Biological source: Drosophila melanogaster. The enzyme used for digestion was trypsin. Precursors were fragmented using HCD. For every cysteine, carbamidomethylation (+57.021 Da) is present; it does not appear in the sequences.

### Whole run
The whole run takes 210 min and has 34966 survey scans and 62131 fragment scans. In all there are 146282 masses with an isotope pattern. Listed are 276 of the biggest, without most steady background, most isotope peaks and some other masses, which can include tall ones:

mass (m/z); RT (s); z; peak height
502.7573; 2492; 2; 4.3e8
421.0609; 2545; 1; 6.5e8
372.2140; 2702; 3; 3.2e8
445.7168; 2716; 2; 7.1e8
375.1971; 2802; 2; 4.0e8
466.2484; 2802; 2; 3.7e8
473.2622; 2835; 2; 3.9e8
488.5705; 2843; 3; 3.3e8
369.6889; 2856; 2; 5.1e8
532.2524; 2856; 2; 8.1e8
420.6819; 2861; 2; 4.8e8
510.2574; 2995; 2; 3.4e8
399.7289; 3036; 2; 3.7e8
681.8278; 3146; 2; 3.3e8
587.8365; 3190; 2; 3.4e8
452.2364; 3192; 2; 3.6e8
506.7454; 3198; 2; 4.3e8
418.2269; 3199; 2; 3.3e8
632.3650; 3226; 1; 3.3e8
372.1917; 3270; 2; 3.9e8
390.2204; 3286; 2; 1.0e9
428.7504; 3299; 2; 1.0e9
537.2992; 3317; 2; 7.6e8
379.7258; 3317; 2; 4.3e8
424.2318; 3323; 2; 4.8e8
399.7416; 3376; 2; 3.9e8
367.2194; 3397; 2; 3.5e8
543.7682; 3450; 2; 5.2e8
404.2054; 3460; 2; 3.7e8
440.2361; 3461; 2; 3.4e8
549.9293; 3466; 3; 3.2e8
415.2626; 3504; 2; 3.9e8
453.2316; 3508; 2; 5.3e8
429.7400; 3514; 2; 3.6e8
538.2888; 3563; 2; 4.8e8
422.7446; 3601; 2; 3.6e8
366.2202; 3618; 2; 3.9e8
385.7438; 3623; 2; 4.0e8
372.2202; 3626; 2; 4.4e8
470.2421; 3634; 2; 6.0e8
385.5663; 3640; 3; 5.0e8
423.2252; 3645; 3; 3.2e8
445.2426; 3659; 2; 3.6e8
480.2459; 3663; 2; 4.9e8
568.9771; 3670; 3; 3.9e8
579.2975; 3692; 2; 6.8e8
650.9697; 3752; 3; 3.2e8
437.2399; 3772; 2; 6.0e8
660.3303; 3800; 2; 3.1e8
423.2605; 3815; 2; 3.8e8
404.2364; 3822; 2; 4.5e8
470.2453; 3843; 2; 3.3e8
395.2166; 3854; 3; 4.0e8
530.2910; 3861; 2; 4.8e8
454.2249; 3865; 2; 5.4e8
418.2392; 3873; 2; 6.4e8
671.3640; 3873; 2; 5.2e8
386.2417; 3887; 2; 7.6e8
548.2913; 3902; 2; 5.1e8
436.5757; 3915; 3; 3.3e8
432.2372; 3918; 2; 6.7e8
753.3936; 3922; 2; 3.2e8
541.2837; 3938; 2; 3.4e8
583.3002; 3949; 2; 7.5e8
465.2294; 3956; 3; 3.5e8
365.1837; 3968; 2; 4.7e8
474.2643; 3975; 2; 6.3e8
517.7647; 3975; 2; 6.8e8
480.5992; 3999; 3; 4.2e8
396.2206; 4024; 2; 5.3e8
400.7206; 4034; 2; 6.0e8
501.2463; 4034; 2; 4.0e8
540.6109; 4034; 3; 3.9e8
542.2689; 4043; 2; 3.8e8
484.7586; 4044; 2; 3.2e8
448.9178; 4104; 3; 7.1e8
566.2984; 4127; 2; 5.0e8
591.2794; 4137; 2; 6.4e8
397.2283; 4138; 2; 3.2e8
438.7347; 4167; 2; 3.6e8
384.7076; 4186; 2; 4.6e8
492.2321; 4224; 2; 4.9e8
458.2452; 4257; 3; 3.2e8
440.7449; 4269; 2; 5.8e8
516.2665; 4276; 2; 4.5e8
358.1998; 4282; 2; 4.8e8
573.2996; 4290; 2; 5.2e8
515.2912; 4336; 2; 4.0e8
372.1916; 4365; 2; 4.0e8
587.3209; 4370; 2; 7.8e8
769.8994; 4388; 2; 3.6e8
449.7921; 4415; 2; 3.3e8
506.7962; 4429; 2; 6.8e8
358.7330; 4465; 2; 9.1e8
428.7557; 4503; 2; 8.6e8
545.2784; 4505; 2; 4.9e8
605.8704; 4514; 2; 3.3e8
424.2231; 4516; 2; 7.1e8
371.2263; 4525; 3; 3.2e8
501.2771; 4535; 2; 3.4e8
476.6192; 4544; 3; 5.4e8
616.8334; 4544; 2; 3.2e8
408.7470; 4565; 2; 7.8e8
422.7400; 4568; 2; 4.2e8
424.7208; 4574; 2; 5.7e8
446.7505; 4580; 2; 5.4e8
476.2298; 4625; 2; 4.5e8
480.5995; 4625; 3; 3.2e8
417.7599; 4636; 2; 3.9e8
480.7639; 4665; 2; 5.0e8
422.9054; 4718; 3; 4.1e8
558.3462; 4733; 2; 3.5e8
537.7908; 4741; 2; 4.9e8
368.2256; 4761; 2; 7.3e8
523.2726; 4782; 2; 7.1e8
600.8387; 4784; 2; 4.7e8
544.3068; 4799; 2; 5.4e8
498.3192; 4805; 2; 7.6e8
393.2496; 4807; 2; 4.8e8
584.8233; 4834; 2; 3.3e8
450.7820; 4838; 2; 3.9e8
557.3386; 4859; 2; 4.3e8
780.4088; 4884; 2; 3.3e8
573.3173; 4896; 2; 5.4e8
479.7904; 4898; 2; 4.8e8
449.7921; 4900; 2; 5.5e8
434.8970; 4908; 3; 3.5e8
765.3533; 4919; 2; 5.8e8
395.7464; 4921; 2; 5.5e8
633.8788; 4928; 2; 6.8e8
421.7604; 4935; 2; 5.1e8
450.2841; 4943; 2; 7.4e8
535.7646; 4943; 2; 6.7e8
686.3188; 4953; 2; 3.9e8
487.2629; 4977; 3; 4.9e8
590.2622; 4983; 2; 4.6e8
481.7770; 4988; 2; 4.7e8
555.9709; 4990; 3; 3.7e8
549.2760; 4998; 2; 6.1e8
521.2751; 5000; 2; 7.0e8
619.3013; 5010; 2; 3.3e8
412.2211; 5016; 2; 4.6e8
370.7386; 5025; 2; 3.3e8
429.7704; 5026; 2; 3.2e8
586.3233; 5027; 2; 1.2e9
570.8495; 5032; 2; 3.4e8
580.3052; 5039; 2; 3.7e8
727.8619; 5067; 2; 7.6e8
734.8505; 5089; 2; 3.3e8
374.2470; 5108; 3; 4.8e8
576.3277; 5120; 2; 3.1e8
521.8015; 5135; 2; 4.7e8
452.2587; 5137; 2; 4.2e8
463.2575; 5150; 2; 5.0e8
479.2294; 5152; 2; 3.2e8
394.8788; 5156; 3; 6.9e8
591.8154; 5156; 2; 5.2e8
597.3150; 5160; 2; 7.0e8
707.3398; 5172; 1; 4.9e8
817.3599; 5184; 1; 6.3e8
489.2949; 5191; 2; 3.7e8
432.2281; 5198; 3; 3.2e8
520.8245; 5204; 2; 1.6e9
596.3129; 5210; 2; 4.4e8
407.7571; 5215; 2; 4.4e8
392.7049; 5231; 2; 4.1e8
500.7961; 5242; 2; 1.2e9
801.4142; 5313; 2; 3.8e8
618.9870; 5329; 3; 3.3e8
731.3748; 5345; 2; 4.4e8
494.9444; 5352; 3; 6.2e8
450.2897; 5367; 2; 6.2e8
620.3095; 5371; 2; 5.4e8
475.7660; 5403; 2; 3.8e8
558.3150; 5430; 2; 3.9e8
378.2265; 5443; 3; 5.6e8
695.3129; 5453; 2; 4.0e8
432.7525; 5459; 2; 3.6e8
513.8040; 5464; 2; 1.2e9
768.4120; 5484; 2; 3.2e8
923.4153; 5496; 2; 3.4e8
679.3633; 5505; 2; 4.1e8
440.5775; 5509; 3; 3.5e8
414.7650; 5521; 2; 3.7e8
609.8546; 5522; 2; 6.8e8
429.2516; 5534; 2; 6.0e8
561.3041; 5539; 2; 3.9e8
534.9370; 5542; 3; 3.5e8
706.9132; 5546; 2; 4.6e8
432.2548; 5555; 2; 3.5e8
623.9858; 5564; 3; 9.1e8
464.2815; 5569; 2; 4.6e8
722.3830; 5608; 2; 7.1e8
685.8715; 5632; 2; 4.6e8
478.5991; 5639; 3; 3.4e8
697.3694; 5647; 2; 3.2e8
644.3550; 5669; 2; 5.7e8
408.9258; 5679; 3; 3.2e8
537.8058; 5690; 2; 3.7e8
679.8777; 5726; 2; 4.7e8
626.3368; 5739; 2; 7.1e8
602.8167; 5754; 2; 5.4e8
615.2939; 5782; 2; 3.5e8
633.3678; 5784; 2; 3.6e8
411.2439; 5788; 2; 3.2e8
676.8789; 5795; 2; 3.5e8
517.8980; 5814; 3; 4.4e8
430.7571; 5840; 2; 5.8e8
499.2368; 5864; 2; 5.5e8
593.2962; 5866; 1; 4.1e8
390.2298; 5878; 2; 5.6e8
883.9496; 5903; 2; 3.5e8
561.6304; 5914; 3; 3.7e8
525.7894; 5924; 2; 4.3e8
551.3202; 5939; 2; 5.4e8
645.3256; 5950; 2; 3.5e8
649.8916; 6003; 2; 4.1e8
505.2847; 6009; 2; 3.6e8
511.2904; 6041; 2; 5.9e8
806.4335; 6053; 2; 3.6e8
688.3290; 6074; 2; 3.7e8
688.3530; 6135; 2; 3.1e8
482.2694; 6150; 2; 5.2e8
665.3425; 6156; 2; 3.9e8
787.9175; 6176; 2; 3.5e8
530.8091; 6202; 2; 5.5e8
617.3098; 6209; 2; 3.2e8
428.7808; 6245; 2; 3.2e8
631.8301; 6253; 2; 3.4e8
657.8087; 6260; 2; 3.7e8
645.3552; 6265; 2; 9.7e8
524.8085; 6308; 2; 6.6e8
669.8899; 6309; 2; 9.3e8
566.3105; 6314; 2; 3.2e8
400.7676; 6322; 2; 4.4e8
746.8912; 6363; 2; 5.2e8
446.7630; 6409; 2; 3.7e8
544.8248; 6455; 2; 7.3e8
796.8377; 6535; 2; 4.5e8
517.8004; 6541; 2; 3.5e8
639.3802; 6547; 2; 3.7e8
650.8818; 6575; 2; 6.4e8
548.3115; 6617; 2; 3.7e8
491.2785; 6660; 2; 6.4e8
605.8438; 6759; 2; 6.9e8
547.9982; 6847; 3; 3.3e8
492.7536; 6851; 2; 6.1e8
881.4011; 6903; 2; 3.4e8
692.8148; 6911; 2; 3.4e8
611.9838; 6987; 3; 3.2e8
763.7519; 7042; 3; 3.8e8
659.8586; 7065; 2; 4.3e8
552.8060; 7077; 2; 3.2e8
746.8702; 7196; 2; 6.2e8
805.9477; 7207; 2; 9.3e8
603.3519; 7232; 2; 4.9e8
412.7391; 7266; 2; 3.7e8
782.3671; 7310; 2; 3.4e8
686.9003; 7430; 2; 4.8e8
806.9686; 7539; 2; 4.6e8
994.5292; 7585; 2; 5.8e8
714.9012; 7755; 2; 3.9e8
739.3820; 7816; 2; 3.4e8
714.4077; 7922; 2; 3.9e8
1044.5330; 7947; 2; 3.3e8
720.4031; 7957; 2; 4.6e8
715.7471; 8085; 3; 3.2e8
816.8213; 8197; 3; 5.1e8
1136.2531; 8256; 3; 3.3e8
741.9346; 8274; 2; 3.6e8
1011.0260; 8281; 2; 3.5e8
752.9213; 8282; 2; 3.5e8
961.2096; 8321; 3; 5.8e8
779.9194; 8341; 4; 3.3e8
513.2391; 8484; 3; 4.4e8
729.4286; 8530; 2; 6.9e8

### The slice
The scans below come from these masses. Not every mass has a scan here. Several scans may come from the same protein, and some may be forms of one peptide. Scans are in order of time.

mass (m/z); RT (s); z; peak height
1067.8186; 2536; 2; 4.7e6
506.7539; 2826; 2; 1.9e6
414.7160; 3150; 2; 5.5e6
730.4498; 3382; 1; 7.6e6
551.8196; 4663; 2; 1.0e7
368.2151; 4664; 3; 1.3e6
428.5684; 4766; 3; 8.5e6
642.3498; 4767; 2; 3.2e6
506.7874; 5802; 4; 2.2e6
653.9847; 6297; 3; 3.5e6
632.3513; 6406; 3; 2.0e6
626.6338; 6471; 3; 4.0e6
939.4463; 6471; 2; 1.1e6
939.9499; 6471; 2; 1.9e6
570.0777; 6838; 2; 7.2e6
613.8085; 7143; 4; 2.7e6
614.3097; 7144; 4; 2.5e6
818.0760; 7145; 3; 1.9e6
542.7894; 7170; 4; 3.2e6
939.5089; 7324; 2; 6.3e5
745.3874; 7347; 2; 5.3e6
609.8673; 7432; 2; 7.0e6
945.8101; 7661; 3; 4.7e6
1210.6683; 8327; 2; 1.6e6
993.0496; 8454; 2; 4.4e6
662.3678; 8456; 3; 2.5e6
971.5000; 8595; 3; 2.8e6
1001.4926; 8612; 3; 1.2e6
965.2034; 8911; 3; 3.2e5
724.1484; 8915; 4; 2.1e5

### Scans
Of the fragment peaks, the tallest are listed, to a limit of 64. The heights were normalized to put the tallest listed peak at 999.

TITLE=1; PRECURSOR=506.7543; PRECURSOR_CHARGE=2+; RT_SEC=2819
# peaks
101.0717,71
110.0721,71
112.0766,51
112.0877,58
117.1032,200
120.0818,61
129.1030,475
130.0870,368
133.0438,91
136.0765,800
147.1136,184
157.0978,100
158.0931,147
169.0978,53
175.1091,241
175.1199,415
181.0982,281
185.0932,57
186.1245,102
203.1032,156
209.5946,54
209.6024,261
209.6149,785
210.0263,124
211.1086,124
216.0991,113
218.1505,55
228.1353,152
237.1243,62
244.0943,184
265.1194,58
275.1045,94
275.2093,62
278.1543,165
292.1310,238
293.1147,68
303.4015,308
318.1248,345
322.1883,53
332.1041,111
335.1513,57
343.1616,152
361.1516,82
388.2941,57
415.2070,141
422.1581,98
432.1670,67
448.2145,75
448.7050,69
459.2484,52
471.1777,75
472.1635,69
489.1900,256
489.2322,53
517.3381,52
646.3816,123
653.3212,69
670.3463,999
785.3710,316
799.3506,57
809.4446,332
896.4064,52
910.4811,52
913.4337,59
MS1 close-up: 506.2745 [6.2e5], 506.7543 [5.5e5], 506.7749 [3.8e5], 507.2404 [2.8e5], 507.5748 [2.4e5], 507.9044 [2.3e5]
Peak assignments: y(1) +R 175.1199, y(2) +F 322.1883, y(3) +H 459.2484, y(5) +PN 670.3463, y(6) +D 785.3710, y(7) +Q 913.4337, b(2) +VQ 228.1353, b(3) +D 343.1616, y(1)-17 158.0931, y(5)-17 653.3212, y(7)-17 896.4064, y(7)-18^2+ 448.2145, y(7)-17^2+ 448.7050, b(2)-17 211.1086, immonium Q 101.0717, immonium H 110.0721, immonium R-17 112.0877, immonium F 120.0818
ID: VQDPNHFR
Confidence: high, 99%
From: glycerol kinase (Gk2, Q9W095)
Probably co-isolated: TTYEEIKK, charge 2, m/z 506.27; its peaks: y(1) 147.1136, b(2) 203.1032, y(2) 275.2093, y(3) 388.2941, y(4) 517.3381, y(5) 646.3816, y(6) 809.4446

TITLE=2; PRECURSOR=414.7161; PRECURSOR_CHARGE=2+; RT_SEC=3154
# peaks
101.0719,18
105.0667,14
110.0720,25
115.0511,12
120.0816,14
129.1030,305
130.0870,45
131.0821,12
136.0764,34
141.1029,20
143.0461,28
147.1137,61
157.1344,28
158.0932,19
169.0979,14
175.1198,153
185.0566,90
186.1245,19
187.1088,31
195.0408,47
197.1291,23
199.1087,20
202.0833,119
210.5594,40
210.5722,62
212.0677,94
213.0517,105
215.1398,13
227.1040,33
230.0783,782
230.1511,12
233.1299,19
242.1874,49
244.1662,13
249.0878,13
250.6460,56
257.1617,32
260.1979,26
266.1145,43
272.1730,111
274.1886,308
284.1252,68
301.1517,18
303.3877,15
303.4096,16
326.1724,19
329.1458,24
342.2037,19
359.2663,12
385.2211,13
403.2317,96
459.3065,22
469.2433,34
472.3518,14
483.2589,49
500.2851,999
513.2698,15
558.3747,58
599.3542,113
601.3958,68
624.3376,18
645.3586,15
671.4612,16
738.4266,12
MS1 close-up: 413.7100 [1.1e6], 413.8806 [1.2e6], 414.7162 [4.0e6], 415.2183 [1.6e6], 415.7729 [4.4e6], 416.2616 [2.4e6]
Peak assignments: y(1) +R 175.1198, y(2) +V 274.1886, y(3) +E 403.2317, y(4) +P 500.2851, y(4)^2+ 250.6460, y(5) +V 599.3542, b(2) +DN 230.0783, b(3) +V 329.1458, y(1)-17 158.0932, y(2)-17 257.1617, y(3)-18 385.2211, y(4)-17 483.2589, b(2)-18 212.0677, b(2)-17 213.0517, a(2) 202.0833, a(3) 301.1517, int. VP 197.1291, int. PE-28 199.1087, int. PE 227.1040, int. VPE 326.1724
ID: DNVPEVR
Confidence: high, 99%
From: glycerol kinase (Gk2, Q9W095)

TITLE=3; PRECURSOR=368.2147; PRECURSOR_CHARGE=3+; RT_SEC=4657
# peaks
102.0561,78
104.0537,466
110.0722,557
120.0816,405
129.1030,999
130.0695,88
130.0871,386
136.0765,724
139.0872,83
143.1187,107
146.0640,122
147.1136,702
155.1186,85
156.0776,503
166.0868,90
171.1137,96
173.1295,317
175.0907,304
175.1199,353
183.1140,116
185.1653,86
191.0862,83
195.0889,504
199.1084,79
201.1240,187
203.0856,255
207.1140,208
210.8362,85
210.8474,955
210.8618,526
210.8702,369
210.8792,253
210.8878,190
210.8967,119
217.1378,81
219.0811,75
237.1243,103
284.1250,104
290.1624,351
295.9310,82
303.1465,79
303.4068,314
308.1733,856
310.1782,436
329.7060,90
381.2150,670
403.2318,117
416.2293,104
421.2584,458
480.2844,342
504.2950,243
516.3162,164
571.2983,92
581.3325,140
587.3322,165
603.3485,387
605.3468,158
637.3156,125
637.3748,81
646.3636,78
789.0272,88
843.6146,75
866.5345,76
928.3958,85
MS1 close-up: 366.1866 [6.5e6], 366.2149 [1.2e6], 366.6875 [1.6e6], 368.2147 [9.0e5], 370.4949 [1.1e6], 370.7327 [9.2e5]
Peak assignments: y(1) +K 147.1136, y(2) +Y 310.1782, y(3) +A 381.2150, y(4) +V 480.2844, y(5) +T 581.3325, b(2) +HG 195.0889, b(3) +L 308.1733, b(4) +L 421.2584, y(1)-18 129.1030, y(1)-17 130.0871, b(3)-18 290.1624, b(5)-18 504.2950, b(6)-18 605.3468, immonium H 110.0722, immonium Y 136.0765
ID: HGLLTTVAYK
Confidence: high, 99%
From: glycerol kinase (Gk2, Q9W095)

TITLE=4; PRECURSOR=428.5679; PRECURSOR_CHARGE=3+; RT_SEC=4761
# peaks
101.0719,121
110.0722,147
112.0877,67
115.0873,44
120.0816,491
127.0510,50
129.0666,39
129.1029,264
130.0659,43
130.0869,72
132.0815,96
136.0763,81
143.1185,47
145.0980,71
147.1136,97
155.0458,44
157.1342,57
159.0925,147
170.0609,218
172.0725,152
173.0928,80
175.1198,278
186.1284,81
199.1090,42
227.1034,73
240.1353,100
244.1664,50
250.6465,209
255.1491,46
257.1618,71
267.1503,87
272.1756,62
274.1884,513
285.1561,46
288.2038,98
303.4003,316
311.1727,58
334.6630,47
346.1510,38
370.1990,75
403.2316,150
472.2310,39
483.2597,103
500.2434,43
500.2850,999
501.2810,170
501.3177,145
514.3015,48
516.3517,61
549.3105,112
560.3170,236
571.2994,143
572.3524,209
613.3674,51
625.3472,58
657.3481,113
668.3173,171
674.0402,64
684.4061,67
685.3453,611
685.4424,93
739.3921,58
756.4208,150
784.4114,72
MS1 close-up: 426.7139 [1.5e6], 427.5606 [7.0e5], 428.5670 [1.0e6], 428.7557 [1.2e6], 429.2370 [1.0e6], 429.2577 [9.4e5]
Against scan 2, this peptide measures about 455.26 Da heavier. Recurring here: scan 2's y(1), y(2), y(3), y(4) and y(4)^2+. Shifted by that mass: that scan's b(2) to 685.3453 (b(5) here), b(3) to 784.4114 (b(6) here).
Peak assignments: y(1) +R 175.1198, y(2) +V 274.1884, y(3) +E 403.2316, y(4) +P 500.2850, y(4)^2+ 250.6465, y(9)^2+ 549.3105, b(4) 571.2994, b(5) +N 685.3453, b(6) +V 784.4114, y(2)-17 257.1618, y(4)-17 483.2597, b(5)-17 668.3173, b(5)-17^2+ 334.6630, a(2) 272.1756, a(5) 657.3481, a(6) 756.4208, int. PE-28 199.1090, int. PE 227.1034, int. NVP 311.1727, immonium R-17 112.0877, immonium W 159.0925
ID: WLRDNVPEVR
Confidence: high, 99%
From: glycerol kinase (Gk2, Q9W095)

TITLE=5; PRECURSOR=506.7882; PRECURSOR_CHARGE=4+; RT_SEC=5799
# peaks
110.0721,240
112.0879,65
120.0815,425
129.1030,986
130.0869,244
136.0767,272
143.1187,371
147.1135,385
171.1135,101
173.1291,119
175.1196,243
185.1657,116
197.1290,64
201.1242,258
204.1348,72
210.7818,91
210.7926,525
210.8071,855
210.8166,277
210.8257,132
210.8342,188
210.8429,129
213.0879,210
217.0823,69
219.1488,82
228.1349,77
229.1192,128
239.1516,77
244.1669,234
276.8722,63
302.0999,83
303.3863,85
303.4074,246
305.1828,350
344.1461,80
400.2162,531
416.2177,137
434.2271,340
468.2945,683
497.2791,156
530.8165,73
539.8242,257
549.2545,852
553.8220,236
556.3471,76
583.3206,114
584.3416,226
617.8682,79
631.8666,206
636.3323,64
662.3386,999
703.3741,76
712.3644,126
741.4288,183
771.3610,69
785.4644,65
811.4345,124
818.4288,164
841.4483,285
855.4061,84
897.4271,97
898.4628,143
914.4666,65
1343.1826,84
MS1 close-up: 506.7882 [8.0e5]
Peak assignments: y(1) +K 147.1135, y(3) +GT 305.1828, y(4) +E 434.2271, y(5) +D 549.2545, y(6) +I 662.3386, y(8) +GV 818.4288, b(9)^2+ 497.2791, b(10)^2+ +L 553.8220, b(12)^2+ +VG 631.8666, y(1)-18 129.1030, y(1)-17 130.0869, y(4)-18 416.2177, b(2)-18 239.1516, int. DEG 302.0999, immonium H 110.0721
ID: KQSLIQHTGLVGVIDEGTK with an M+1 precursor
Confidence: high, 99%
From: glycerol kinase (Gk2, Q9W095)

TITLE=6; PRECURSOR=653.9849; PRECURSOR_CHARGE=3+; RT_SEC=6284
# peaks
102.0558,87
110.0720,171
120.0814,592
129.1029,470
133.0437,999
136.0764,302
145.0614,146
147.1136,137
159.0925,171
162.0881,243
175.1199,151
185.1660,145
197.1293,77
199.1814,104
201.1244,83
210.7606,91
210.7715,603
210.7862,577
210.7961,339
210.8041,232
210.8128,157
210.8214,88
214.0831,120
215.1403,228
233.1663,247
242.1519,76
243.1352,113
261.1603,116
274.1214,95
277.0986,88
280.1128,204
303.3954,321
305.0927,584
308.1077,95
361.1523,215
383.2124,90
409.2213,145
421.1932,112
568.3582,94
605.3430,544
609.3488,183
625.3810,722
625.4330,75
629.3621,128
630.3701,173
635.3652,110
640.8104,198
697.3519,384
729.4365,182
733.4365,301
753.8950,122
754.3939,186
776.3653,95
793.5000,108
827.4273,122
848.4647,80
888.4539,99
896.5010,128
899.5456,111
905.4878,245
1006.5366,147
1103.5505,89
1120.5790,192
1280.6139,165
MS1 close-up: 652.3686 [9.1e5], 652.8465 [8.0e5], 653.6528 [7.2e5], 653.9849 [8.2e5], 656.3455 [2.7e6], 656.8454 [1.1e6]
Peak assignments: y(1) +R 175.1199, y(3) +FS 409.2213, y(5) +PV 605.3430, y(6) +K 733.4365, y(7) +D 848.4647, y(8) +G 905.4878, y(9) +T 1006.5366, y(10) +N 1120.5790, y(11) +C 1280.6139, y(11)^2+ 640.8104, y(12)^2+ +L 697.3519, y(13)^2+ +L 753.8950, y(14)^2+ +F 827.4273, b(2) +SG 145.0614, b(3) +C 305.0927, y(8)-17 888.4539, y(10)-17 1103.5505, a(3) 277.0986, int. CFL 421.1932, immonium F 120.0814, immonium C(cam) 133.0437, y(13)^2+ isotope 754.3939
ID: SGCFLLCNTGDKPVFSR with an M+2 precursor
Confidence: high, 99%
From: glycerol kinase (Gk2, Q9W095)

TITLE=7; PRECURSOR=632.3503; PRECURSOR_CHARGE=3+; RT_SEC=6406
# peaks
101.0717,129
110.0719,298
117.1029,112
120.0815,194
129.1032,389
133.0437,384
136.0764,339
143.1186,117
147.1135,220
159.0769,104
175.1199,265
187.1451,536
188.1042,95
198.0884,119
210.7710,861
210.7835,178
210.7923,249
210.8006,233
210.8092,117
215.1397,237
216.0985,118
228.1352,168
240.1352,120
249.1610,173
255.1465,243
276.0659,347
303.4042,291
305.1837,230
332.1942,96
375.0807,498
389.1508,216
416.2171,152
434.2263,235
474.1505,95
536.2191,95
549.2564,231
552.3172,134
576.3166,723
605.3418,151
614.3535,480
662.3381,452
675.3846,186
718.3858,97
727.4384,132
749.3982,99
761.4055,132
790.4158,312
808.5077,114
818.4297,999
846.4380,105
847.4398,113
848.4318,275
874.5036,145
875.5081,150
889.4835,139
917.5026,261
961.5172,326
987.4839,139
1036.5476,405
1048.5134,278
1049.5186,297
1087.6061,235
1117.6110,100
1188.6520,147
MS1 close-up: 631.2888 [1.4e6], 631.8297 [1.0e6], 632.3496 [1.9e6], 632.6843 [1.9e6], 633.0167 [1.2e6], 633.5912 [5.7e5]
Peak assignments: y(1) +K 147.1135, y(3) +GT 305.1837, y(4) +E 434.2263, y(5) +D 549.2564, y(6) +I 662.3381, y(7) +V 761.4055, y(8) +G 818.4297, y(9) +V 917.5026, y(11) +GL 1087.6061, y(12) +T 1188.6520, b(2) +QS 216.0985, y(1)-18 129.1032, y(4)-18 416.2171, y(14)-18^2+ 718.3858, b(2)-18 198.0884, b(5)-18 552.3172, b(8)-18 847.4398, b(8)-17 848.4318, b(9)-17 961.5172, b(11)-17 1117.6110, a(1) 101.0717, a(2) 188.1042, immonium H 110.0719
ID: QSLIQHTGLVGVIDEGTK
Confidence: high, 99%
From: glycerol kinase (Gk2, Q9W095)

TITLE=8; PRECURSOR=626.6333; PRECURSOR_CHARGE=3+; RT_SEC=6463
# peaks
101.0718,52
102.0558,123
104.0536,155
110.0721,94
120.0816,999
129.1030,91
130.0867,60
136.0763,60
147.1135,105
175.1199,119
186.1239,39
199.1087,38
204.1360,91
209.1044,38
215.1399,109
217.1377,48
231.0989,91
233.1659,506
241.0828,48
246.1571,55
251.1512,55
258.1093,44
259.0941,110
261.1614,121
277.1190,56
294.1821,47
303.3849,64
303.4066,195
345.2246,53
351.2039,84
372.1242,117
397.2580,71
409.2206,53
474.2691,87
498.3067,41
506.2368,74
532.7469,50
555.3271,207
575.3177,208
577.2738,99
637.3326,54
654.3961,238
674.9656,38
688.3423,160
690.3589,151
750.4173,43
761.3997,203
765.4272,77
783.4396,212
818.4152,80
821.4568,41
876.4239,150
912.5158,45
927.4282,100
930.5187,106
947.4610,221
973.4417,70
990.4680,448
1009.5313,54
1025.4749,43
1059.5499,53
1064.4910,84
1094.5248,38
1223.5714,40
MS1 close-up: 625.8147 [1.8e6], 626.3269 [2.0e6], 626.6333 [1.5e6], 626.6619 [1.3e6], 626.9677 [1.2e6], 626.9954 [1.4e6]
Peak assignments: y(1) +K 147.1135, y(2) +G 204.1360, y(3) +F 351.2039, y(8) 927.4282, y(9) +H 1064.4910, y(9)^2+ 532.7469, y(12)^2+ +PTI 688.3423, b(2) +EE 259.0941, y(1)-18 129.1030, y(1)-17 130.0867, y(2)-18 186.1239, y(5)-18 575.3177, b(2)-18 241.0828, b(3)-18 372.1242, a(1) 102.0558, a(2) 231.0989, immonium M 104.0536, immonium H 110.0721, immonium F 120.0816
ID: EEMLPTIHSCSEIFGK
Confidence: fairly high, 90%
From: glycerol kinase (Gk2, Q9W095)

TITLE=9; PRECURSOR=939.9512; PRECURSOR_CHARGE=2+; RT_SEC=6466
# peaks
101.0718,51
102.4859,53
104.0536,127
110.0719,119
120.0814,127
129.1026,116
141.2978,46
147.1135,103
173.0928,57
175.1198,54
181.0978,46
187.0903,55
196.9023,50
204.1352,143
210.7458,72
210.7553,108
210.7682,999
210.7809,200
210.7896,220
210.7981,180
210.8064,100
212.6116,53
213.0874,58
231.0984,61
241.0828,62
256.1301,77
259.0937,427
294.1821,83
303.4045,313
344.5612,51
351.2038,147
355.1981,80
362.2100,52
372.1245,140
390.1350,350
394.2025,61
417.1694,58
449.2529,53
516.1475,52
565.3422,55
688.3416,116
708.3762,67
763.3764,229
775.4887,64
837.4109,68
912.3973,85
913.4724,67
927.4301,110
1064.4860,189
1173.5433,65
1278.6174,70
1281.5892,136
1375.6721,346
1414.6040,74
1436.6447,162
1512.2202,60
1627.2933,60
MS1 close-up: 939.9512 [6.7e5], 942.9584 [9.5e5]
Peak assignments: y(1) +K 147.1135, y(2) +G 204.1352, y(3) +F 351.2038, y(8) 927.4301, y(9) +H 1064.4860, y(11) +TI 1278.6174, y(12) +P 1375.6721, y(12)^2+ 688.3416, b(2) +EE 259.0937, b(3) +M 390.1350, b(12) 1414.6040, y(1)-18 129.1026, b(2)-18 241.0828, b(3)-18 372.1245, a(2) 231.0984, int. PTIH 449.2529, immonium M 104.0536, immonium H 110.0719, immonium F 120.0814
ID: EEMLPTIHSCSEIFGK with an M+1 precursor
Confidence: high, 99%
From: glycerol kinase (Gk2, Q9W095)

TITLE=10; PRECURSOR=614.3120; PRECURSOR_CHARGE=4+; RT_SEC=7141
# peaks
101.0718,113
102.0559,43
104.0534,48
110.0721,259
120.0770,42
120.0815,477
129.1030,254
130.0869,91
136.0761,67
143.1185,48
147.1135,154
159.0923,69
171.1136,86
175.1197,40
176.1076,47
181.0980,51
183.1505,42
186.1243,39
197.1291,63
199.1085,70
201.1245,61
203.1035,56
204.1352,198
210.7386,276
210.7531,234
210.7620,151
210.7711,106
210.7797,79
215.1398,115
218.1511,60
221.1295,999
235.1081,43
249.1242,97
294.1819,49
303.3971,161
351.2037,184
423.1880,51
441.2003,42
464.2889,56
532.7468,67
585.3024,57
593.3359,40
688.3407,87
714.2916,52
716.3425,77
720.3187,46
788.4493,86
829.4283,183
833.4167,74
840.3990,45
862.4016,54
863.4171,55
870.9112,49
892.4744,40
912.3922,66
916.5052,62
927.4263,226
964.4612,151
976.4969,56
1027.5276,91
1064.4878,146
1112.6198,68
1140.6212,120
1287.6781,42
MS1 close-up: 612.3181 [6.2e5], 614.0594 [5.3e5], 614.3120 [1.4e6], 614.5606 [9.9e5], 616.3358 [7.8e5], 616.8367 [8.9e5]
Peak assignments: y(1) +K 147.1135, y(2) +G 204.1352, y(3) +F 351.2037, y(3)^2+ 176.1076, y(4) +I 464.2889, y(5) +E 593.3359, y(7) +CS 840.3990, y(8) +S 927.4263, y(9) +H 1064.4878, y(9)^2+ 532.7468, y(12)^2+ +PTI 688.3407, b(2) +TF 249.1242, b(7) 833.4167, b(8) +M 964.4612, y(1)-18 129.1030, y(1)-17 130.0869, y(2)-18 186.1243, a(2) 221.1295, int. GI-28 143.1185, int. GI 171.1136, int. PT-18 181.0980, int. TI-18 197.1291, int. PT 199.1085, int. TI 215.1398, immonium E 102.0559, immonium M 104.0534, immonium H 110.0721, immonium F 120.0815
ID: TFGIREEMLPTIHSCSEIFGK with an M+2 precursor
Confidence: high, 99%
From: glycerol kinase (Gk2, Q9W095)

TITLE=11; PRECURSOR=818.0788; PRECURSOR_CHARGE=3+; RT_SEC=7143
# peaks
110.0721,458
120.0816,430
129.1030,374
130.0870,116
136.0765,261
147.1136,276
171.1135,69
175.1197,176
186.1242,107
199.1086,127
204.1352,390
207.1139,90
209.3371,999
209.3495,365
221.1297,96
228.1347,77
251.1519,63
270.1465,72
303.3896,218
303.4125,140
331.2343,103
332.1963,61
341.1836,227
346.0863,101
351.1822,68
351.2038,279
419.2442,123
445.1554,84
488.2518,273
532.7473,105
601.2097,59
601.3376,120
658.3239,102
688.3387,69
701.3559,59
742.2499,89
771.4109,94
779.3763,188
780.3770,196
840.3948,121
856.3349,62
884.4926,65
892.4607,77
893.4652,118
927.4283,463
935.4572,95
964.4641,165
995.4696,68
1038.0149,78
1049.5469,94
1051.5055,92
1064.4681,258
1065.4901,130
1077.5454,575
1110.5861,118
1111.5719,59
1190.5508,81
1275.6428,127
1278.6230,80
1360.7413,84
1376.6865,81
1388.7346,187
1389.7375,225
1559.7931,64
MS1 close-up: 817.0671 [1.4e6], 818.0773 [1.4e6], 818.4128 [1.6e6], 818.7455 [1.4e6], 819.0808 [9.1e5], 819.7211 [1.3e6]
Against scan 8, the neutral mass is about 574.34 Da heavier. Shared peaks include scan 8's y(1), y(2), y(3), y(8), y(9)^2+ and y(12)^2+.
Peak assignments: y(1) +K 147.1136, y(2) +G 204.1352, y(3) +F 351.2038, y(7) 840.3948, y(8) +S 927.4283, y(9)^2+ +H 532.7473, y(11) +TI 1278.6230, y(12)^2+ +P 688.3387, b(8) 964.4641, b(9) +L 1077.5454, b(11) +PT 1275.6428, b(12) +I 1388.7346, b(18)^2+ 1051.5055, y(1)-18 129.1030, y(1)-17 130.0870, y(2)-18 186.1242, a(2) 221.1297, a(9) 1049.5469, a(12) 1360.7413, immonium H 110.0721, immonium F 120.0816, b(12) isotope 1389.7375
ID: TFGIREEMLPTIHSCSEIFGK
Confidence: high, 99%
From: glycerol kinase (Gk2, Q9W095)

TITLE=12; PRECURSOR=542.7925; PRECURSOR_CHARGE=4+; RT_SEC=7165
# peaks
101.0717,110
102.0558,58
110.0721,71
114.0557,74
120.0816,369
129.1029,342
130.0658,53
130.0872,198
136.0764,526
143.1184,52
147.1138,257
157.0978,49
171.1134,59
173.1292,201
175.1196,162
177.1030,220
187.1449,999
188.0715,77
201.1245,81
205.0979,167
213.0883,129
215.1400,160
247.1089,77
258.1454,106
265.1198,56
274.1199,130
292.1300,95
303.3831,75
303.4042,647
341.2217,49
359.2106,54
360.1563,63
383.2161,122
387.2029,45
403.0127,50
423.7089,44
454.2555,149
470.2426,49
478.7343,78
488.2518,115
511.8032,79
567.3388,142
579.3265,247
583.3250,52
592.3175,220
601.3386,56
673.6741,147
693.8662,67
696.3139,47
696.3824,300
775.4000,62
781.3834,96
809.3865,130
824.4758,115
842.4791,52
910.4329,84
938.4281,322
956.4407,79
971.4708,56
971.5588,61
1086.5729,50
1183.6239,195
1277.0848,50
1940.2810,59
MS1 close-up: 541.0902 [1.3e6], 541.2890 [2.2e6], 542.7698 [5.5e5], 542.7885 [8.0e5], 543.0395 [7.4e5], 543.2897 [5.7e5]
Peak assignments: y(1) +R 175.1196, y(3) +AH 383.2161, y(4) +A 454.2555, y(5) +I 567.3388, y(6) +E 696.3824, y(7) +K 824.4758, y(9) +DF 1086.5729, y(10) +P 1183.6239, y(10)^2+ 592.3175, b(2) +TI 215.1400, b(5)-18 488.2518, b(6)-18 601.3386, a(2) 187.1449, int. IG-28 143.1184, int. IG 171.1134, int. SI-28 173.1292, int. GF-28 177.1030, int. SI 201.1245, int. GF 205.0979, int. PD 213.0883, int. YT-18 247.1089, int. KE 258.1454, int. YT 265.1198, int. GFS-18 274.1199, int. GFS 292.1300, int. PDF 360.1563, immonium E 102.0558, immonium H 110.0721, immonium F 120.0816, immonium Y 136.0764
ID: TIGFSIYTTPDFKEIAAHR with an M+1 precursor
Confidence: fairly high, 90%
From: glycerol kinase (Gk2, Q9W095)

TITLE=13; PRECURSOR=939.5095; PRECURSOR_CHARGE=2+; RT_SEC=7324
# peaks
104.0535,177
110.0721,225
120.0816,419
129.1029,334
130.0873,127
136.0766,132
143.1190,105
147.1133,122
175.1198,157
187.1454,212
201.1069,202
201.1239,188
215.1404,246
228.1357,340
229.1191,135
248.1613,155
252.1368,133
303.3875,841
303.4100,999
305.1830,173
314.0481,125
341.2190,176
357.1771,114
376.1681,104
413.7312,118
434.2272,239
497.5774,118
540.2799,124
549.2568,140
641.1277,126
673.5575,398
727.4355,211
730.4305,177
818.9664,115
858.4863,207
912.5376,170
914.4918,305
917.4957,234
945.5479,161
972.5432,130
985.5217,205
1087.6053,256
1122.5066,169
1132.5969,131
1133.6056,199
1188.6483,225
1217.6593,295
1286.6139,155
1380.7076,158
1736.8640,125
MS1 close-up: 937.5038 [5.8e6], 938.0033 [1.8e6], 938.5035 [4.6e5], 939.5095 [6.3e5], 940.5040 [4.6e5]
Against scan 7, this peptide measures about 17.02 Da lighter. Shared peaks include that scan's y(1), y(3), y(4), y(5), y(9), y(11) and y(12).
Peak assignments: y(1) +K 147.1133, y(2) +T 248.1613, y(3) +G 305.1830, y(4) +E 434.2272, y(5) +D 549.2568, y(9) 917.4957, y(11) +GL 1087.6053, y(12) +T 1188.6483, y(1)-18 129.1029, y(1)-17 130.0873, immonium H 110.0721
ID: (-17.03)-QSLIQHTGLVGVIDEGTK
Confidence: fairly high, 90%
From: glycerol kinase (Gk2, Q9W095)

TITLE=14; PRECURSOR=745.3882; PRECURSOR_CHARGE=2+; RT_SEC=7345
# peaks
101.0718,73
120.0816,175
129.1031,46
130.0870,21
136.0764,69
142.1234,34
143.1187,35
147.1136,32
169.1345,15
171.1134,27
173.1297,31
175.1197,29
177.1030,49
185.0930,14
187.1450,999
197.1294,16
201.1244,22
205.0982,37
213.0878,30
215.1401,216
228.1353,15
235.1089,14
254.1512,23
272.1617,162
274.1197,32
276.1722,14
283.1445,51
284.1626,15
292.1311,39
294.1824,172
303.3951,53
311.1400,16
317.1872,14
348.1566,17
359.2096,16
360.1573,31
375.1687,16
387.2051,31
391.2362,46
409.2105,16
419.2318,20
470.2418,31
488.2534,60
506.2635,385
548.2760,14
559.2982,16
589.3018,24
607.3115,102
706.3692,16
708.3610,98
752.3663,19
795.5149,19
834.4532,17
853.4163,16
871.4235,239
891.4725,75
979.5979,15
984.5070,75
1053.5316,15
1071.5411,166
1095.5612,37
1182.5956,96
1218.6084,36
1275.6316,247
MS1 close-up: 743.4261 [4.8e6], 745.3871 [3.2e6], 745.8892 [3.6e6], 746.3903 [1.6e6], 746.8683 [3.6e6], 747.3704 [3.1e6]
Peak assignments: y(1) +K 147.1136, y(2) +F 294.1824, y(3) +D 409.2105, y(5) +TP 607.3115, y(6) +T 708.3610, y(7) +Y 871.4235, y(9) +SI 1071.5411, y(10) +F 1218.6084, y(11) +G 1275.6316, b(2) +TI 215.1401, b(3) +G 272.1617, b(4) +F 419.2318, b(5) +S 506.2635, b(9) 984.5070, y(1)-18 129.1031, y(1)-17 130.0870, y(2)-18 276.1722, y(5)-18 589.3018, y(7)-18 853.4163, y(9)-18 1053.5316, b(2)-18 197.1294, b(3)-18 254.1512, b(5)-18 488.2534, a(2) 187.1450, a(4) 391.2362, int. IG-28 143.1187, int. IG 171.1134, int. SI-28 173.1297, int. GF-28 177.1030, int. PD-28 185.0930, int. SI 201.1244, int. GF 205.0982, int. PD 213.0878, int. FS 235.1089, int. GFS-18 274.1197, int. GFS 292.1311, int. PDF 360.1573, immonium F 120.0816, immonium Y 136.0764
ID: TIGFSIYTTPDFK
Confidence: high, 99%
From: glycerol kinase (Gk2, Q9W095)

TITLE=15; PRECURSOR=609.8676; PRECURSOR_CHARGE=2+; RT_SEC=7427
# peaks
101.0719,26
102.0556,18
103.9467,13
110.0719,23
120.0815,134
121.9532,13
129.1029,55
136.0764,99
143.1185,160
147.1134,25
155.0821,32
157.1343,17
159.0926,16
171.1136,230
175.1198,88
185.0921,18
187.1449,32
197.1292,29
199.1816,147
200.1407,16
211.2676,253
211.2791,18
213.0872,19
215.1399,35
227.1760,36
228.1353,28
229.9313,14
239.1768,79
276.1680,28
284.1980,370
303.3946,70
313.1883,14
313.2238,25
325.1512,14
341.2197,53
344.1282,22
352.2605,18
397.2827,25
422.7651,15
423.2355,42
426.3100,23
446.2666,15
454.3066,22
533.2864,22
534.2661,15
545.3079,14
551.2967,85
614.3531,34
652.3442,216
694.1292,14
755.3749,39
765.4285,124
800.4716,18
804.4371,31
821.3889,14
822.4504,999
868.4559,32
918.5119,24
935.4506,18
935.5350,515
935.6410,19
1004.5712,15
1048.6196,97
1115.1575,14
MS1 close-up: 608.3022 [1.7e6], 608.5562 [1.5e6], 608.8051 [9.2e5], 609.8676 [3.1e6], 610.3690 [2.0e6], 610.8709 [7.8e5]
Peak assignments: y(1) +R 175.1198, y(2) +T 276.1680, y(3) +F 423.2355, y(4) +Q 551.2967, y(5) +T 652.3442, y(6) +L 765.4285, y(7) +G 822.4504, y(8) +I 935.5350, y(9) +I 1048.6196, b(2) +GI 171.1136, b(3) +I 284.1980, b(4) +I 397.2827, b(5) +G 454.3066, y(4)-18 533.2864, y(4)-17 534.2661, y(7)-18 804.4371, y(8)-17 918.5119, a(2) 143.1185, a(5) 426.3100, int. LT-28 187.1449, int. LT-18 197.1292, int. II-28 199.1816, int. LT 215.1399, int. II 227.1760, immonium Q 101.0719, immonium F 120.0815
ID: GIIIGLTQFTR
Confidence: high, 99%
From: glycerol kinase (Gk2, Q9W095)

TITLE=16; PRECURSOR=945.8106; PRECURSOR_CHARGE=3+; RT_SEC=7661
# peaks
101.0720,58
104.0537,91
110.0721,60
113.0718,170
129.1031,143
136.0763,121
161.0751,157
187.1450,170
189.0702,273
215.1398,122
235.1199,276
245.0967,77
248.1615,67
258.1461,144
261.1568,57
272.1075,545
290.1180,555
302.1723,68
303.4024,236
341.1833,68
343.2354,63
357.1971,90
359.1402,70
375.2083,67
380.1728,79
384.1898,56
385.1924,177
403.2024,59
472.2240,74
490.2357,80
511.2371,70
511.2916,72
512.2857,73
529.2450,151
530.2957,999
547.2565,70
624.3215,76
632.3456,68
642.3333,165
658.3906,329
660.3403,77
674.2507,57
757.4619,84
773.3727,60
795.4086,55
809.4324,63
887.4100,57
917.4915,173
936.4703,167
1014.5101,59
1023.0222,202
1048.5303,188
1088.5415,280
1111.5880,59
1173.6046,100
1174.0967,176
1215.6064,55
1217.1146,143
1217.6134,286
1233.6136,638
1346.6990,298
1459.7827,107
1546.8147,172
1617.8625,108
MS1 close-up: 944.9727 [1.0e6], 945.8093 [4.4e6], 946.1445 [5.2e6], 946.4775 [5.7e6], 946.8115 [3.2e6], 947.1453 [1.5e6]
Peak assignments: y(2) +TK 248.1615, y(5) +PGQ 530.2957, y(6) +K 658.3906, y(7) +V 757.4619, y(8) +C 917.4915, y(9) +M 1048.5303, y(11) +GQ 1233.6136, y(12) +L 1346.6990, y(13) +L 1459.7827, y(14) +S 1546.8147, y(15) +A 1617.8625, y(15)^2+ 809.4324, y(19)^2+ 1023.0222, y(20)^2+ +M 1088.5415, y(22)^2+ +GI 1173.6046, y(23)^2+ +S 1217.1146, b(2) +GM 189.0702, b(3) +T 290.1180, b(4) +L 403.2024, b(5) +S 490.2357, b(6) +G 547.2565, b(7) +I 660.3403, y(1)-18 129.1031, y(5)-18 512.2857, y(11)-18 1215.6064, y(19)-17^2+ 1014.5101, b(3)-18 272.1075, b(4)-18 385.1924, b(5)-18 472.2240, b(6)-18 529.2450, b(7)-18 642.3333, b(8)-18 773.3727, a(2) 161.0751, a(4) 375.2083, a(7) 632.3456, int. TL-28 187.1450, int. TL 215.1398, int. LSG 258.1461, int. TLS 302.1723, int. PGQT 384.1898, immonium Q 101.0720, immonium M 104.0537, y(22)^2+ isotope 1174.0967, y(23)^2+ isotope 1217.6134
ID: GMTLSGIMGNQQASLLGQMCVKPGQTK
Confidence: high, 99%
From: glycerol kinase (Gk2, Q9W095)

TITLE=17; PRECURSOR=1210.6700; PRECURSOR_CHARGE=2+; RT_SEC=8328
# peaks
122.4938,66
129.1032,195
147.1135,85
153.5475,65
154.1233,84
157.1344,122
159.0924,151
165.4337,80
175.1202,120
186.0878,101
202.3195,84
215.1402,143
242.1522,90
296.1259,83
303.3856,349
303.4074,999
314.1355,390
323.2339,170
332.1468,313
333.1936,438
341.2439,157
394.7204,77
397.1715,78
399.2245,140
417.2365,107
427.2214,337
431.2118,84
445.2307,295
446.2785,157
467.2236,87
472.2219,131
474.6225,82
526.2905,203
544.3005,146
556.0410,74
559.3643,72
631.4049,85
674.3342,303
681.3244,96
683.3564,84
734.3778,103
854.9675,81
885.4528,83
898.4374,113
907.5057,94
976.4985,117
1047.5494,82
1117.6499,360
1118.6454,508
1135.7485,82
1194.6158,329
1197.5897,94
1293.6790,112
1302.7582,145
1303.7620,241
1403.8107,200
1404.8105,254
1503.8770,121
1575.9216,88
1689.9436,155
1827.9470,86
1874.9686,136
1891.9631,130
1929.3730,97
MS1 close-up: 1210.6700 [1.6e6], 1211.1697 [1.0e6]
Peak assignments: y(1) +K 147.1135, y(2) +W 333.1936, y(3) +L 446.2785, y(4) +L 559.3643, y(7) +YNA 907.5057, y(9) +PL 1117.6499, y(11) +GK 1302.7582, y(12) +T 1403.8107, b(3) +ETT 332.1468, b(4) +I 445.2307, b(5) +V 544.3005, y(1)-18 129.1032, b(3)-18 314.1355, b(4)-18 427.2214, b(5)-18 526.2905, b(8)-18 898.4374, a(4) 417.2365, int. VWDA 472.2219, immonium W 159.0924, y(9) isotope 1118.6454, y(11) isotope 1303.7620, y(12) isotope 1404.8105
ID: ETTIVWDAVTGKPLYNALLWK with an M+2 precursor
Confidence: high, 99%
From: glycerol kinase (Gk2, Q9W095)

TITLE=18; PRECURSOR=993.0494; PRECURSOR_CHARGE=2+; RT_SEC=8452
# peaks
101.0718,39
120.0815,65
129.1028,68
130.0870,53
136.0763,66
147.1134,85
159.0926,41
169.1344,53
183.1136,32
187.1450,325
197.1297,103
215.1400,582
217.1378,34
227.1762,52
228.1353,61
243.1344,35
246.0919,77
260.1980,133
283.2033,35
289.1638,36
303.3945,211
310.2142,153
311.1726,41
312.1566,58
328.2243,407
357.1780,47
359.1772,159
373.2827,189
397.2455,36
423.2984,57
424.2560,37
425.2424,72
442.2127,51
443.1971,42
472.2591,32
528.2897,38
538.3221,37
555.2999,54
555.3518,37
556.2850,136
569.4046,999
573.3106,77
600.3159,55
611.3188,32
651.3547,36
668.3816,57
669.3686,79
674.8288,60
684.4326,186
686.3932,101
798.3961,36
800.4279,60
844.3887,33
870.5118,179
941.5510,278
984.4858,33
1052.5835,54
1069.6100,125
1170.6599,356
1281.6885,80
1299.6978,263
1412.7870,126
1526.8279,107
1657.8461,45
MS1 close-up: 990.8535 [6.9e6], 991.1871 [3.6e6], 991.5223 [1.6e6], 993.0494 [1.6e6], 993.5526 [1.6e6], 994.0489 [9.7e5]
Peak assignments: y(1) +K 147.1134, y(2) +L 260.1980, y(3) +L 373.2827, y(5) +PV 569.4046, y(6) +D 684.4326, y(7) +W 870.5118, y(8) +A 941.5510, y(9) +Q 1069.6100, y(10) +T 1170.6599, y(11) +E 1299.6978, y(12) +L 1412.7870, y(13) +N 1526.8279, b(2) +TL 215.1400, b(3) +L 328.2243, b(5) +MN 573.3106, b(6) +L 686.3932, y(1)-18 129.1028, y(1)-17 130.0870, y(9)-17 1052.5835, y(11)-18 1281.6885, b(2)-18 197.1297, b(3)-18 310.2142, b(5)-18 555.2999, b(5)-17 556.2850, b(6)-18 668.3816, b(6)-17 669.3686, a(2) 187.1450, int. LL 227.1762, int. NL 228.1353, int. LE 243.1344, int. MN 246.0919, int. DPV 312.1566, int. NLE 357.1780, int. LMN 359.1772, int. PVLL 423.2984, int. DPVL 425.2424, int. LLMN 472.2591, immonium Q 101.0718, immonium W 159.0926
ID: TLLMNLETQAWDPVLLK
Confidence: high, 99%
From: glycerol kinase (Gk2, Q9W095)

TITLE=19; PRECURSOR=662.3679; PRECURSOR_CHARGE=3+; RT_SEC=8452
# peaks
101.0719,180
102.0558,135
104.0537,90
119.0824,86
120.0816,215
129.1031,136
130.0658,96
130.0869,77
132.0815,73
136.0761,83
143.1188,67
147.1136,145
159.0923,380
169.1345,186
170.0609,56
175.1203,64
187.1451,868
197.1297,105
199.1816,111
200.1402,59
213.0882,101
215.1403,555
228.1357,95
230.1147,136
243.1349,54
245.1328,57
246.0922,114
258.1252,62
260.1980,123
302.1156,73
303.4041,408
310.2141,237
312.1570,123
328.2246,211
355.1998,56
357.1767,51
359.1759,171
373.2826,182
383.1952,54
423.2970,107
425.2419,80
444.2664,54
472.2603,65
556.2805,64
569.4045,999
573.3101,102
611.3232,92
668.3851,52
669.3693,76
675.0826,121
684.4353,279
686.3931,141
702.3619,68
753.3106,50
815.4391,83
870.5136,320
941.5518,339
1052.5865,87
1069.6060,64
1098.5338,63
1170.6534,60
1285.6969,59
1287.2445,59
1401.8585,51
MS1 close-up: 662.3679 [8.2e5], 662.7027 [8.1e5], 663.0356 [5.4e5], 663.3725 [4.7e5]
The same neutral mass as scan 18, in a different charge state and at about the same time. Shared peaks include scan 18's y(2), y(3), y(5), y(6), y(7), y(8), y(9) and y(10).
Peak assignments: y(1) +K 147.1136, y(2) +L 260.1980, y(3) +L 373.2826, y(3)^2+ 187.1451, y(5) +PV 569.4045, y(6) +D 684.4353, y(7) +W 870.5136, y(8) +A 941.5518, y(9) +Q 1069.6060, y(10) +T 1170.6534, b(2) +TL 215.1403, b(3) +L 328.2246, b(5) +MN 573.3101, b(6) +L 686.3931, b(7) +E 815.4391, y(1)-18 129.1031, y(1)-17 130.0869, y(9)-17 1052.5865, b(2)-18 197.1297, b(3)-18 310.2141, b(5)-17 556.2805, b(6)-18 668.3851, b(6)-17 669.3693, int. NL-28 200.1402, int. DP 213.0882, int. NL 228.1357, int. TQ 230.1147, int. LE 243.1349, int. LM 245.1328, int. MN 246.0922, int. AW 258.1252, int. WD 302.1156, int. DPV 312.1570, int. NLE 357.1767, int. LMN 359.1759, int. PVLL 423.2970, int. DPVL 425.2419, int. LLMN 472.2603, immonium Q 101.0719, immonium E 102.0558, immonium M 104.0537, immonium W 159.0923
ID: TLLMNLETQAWDPVLLK
Confidence: high, 99%
From: glycerol kinase (Gk2, Q9W095)

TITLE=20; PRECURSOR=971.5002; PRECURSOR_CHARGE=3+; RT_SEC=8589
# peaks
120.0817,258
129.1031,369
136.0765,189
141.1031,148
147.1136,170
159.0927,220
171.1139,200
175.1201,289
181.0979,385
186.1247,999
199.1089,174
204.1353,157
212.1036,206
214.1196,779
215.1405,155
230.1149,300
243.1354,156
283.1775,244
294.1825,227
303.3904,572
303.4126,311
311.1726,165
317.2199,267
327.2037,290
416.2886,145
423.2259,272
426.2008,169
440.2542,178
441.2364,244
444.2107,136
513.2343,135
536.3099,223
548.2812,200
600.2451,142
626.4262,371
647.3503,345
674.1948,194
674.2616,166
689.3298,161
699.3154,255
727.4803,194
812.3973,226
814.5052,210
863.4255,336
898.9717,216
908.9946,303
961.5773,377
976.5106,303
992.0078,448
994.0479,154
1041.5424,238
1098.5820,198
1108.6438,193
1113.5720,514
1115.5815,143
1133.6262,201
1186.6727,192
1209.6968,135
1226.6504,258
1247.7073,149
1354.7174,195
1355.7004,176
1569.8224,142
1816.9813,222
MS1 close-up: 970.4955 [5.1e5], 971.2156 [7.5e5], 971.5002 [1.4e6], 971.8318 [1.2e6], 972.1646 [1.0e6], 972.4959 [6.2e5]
Peak assignments: y(1) +R 175.1201, y(5) 548.2812, y(6) +V 647.3503, y(8) +TD 863.4255, y(9) +I 976.5106, y(10) +H 1113.5720, y(11) +L 1226.6504, y(13) +GA 1354.7174, y(17)^2+ 898.9717, y(18)^2+ +W 992.0078, y(19)^2+ +V 1041.5424, b(3) +AGT 230.1149, b(5) +VD 444.2107, b(3)-18 212.1036, b(4)-18 311.1726, b(5)-18 426.2008, b(6)-18 513.2343, b(7)-18 699.3154, b(8)-18 812.3973, immonium W 159.0927
ID: AGTVDSWIVWNLTNGALHITDVTNASR with an M+1 precursor
Confidence: high, 99%
From: glycerol kinase (Gk2, Q9W095)

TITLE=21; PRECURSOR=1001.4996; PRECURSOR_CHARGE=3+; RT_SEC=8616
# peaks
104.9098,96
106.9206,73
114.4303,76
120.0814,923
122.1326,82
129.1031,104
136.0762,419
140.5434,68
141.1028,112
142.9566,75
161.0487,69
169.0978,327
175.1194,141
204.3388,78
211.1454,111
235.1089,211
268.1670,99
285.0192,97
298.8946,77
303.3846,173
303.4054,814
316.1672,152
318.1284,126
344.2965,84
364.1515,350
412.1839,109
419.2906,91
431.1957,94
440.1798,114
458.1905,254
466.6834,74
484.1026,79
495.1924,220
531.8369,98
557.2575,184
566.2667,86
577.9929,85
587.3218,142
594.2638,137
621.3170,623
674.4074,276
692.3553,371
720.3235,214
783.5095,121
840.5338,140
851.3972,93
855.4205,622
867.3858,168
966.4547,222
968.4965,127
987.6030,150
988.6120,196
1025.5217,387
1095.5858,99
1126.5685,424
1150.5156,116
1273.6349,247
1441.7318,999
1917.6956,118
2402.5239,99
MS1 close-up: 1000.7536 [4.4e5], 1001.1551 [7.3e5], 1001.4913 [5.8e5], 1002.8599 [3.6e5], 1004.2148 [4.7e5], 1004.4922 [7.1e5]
Peak assignments: y(1) +R 175.1194, y(4) +PYW 621.3170, y(5) +A 692.3553, y(6) +Y 855.4205, y(7) +L 968.4965, y(8) +G 1025.5217, y(9) +T 1126.5685, y(10) +F 1273.6349, y(12) +PA 1441.7318, b(2) +YA 235.1089, b(3) +E 364.1515, b(4) +M 495.1924, b(5) +V 594.2638, b(11) 1150.5156, a(5) 566.2667, int. PA-28 141.1028, int. PA 169.0978, int. VPA 268.1670, int. PAF 316.1672, int. AEMV 431.1957, int. PTSGD 458.1905, int. PTSGDV 557.2575, int. PAFTGL 587.3218, immonium F 120.0814, immonium Y 136.0762
ID: YAEMVPTSGDVYFVPAFTGLYAPYWR with an M+2 precursor
Confidence: fairly high, 90%
From: glycerol kinase (Gk2, Q9W095)

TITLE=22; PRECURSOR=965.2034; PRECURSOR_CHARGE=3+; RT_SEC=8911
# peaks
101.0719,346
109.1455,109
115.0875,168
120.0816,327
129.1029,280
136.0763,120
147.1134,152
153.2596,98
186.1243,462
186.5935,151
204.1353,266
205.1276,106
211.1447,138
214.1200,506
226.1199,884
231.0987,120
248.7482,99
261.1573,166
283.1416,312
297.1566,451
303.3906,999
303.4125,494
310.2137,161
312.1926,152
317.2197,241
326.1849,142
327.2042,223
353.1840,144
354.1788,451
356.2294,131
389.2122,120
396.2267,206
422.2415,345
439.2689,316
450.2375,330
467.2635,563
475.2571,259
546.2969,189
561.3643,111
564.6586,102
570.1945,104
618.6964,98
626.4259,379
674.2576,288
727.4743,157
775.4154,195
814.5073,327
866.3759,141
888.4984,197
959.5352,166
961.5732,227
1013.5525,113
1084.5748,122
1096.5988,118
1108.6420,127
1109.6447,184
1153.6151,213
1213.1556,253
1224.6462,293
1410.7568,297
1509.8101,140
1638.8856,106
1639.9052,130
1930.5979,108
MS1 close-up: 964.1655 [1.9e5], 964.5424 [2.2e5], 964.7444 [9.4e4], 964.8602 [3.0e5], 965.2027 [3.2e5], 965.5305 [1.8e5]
Peak assignments: y(1) +K 147.1134, y(2) +N 261.1573, y(3) +Q 389.2122, y(6) +SWL 775.4154, y(7) +L 888.4984, y(8) +A 959.5352, y(9) +H 1096.5988, y(10) +G 1153.6151, y(11) +A 1224.6462, y(13) +SV 1410.7568, y(14) +V 1509.8101, y(23)^2+ 1213.1556, b(4) 396.2267, b(5) +A 467.2635, y(1)-18 129.1029, b(5)-17 450.2375, a(5) 439.2689, int. GPQ 283.1416, int. PQA 297.1566, int. PTI 312.1926, int. GPQA 354.1788, int. PTIY 475.2571, int. PTIYA 546.2969, immonium Q 101.0719, immonium Y 136.0763
ID: LGPQAPTIYAIEGAVSVAGHALSWLQNK with an M+2 precursor
Confidence: fairly high, 90%
From: glycerol kinase (Gk2, Q9W095)

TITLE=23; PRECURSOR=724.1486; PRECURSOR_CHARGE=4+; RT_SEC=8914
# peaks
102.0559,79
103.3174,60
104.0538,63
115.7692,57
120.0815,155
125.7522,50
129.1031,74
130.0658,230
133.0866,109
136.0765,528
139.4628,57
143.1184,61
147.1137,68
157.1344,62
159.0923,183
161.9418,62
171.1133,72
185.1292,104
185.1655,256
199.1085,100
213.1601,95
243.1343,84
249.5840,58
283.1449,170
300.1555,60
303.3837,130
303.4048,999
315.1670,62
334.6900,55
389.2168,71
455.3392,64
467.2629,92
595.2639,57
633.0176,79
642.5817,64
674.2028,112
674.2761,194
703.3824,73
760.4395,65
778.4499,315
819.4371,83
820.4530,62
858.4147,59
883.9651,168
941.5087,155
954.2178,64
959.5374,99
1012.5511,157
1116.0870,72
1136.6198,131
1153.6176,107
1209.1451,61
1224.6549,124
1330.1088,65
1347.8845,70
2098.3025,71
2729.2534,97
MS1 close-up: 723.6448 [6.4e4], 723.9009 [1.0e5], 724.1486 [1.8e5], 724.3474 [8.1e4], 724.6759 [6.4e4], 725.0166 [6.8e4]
Peak assignments: y(1) +K 147.1137, y(3) +QN 389.2168, y(8) 959.5374, y(10) +GH 1153.6176, y(11) +A 1224.6549, y(17)^2+ 883.9651, b(2) +LG 171.1133, b(5) +PQA 467.2629, b(8) +PTI 778.4499, b(9) +Y 941.5087, b(10) +A 1012.5511, y(1)-18 129.1031, b(8)-18 760.4395, a(2) 143.1184, int. IEG 300.1555, int. GAVS 315.1670, immonium E 102.0559, immonium Y 136.0765, immonium W 159.0923
ID: LGPQAPTIYAIEGAVSVAGHALSWLQNK with an M+2 precursor
Confidence: fairly high, 90%
From: glycerol kinase (Gk2, Q9W095)

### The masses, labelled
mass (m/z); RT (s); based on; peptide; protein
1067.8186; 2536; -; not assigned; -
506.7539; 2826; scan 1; VQDPNHFR; Gk2
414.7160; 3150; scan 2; DNVPEVR; Gk2
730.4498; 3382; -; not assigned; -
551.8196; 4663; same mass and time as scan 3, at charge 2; HGLLTTVAYK; Gk2
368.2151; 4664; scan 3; HGLLTTVAYK; Gk2
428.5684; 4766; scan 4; WLRDNVPEVR; Gk2
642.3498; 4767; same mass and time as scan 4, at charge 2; WLRDNVPEVR; Gk2
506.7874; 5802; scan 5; KQSLIQHTGLVGVIDEGTK with an M+1 precursor; Gk2
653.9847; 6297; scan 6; SGCFLLCNTGDKPVFSR with an M+2 precursor; Gk2
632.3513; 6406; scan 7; QSLIQHTGLVGVIDEGTK; Gk2
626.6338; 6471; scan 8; EEMLPTIHSCSEIFGK; Gk2
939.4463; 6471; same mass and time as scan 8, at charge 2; EEMLPTIHSCSEIFGK; Gk2
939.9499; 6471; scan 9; EEMLPTIHSCSEIFGK with an M+1 precursor; Gk2
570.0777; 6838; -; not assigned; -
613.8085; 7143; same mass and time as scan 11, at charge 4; TFGIREEMLPTIHSCSEIFGK; Gk2
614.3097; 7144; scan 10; TFGIREEMLPTIHSCSEIFGK with an M+2 precursor; Gk2
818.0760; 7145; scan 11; TFGIREEMLPTIHSCSEIFGK; Gk2
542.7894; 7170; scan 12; TIGFSIYTTPDFKEIAAHR with an M+1 precursor; Gk2
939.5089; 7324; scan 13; (-17.03)-QSLIQHTGLVGVIDEGTK; Gk2
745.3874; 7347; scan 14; TIGFSIYTTPDFK; Gk2
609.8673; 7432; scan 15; GIIIGLTQFTR; Gk2
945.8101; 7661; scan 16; GMTLSGIMGNQQASLLGQMCVKPGQTK; Gk2
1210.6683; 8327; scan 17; ETTIVWDAVTGKPLYNALLWK with an M+2 precursor; Gk2
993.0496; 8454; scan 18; TLLMNLETQAWDPVLLK; Gk2
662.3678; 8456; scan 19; TLLMNLETQAWDPVLLK; Gk2
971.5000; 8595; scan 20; AGTVDSWIVWNLTNGALHITDVTNASR with an M+1 precursor; Gk2
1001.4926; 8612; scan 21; YAEMVPTSGDVYFVPAFTGLYAPYWR with an M+2 precursor; Gk2
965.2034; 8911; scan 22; LGPQAPTIYAIEGAVSVAGHALSWLQNK with an M+2 precursor; Gk2
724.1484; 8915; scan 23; LGPQAPTIYAIEGAVSVAGHALSWLQNK with an M+2 precursor; Gk2

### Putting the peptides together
- Scans 1, 2, 3, 4, 5, 6, 7, 8, 9, 10, 11, 12, 13, 14, 15, 16, 17, 18, 19, 20, 21, 22 and 23: 18 peptides of glycerol kinase (Gk2, Q9W095). These scans cover residues 23-60, 115-135, 150-157, 175-184, 194-258, 268-294, 299-353, 366-391 and 396-406 of its 576 residues.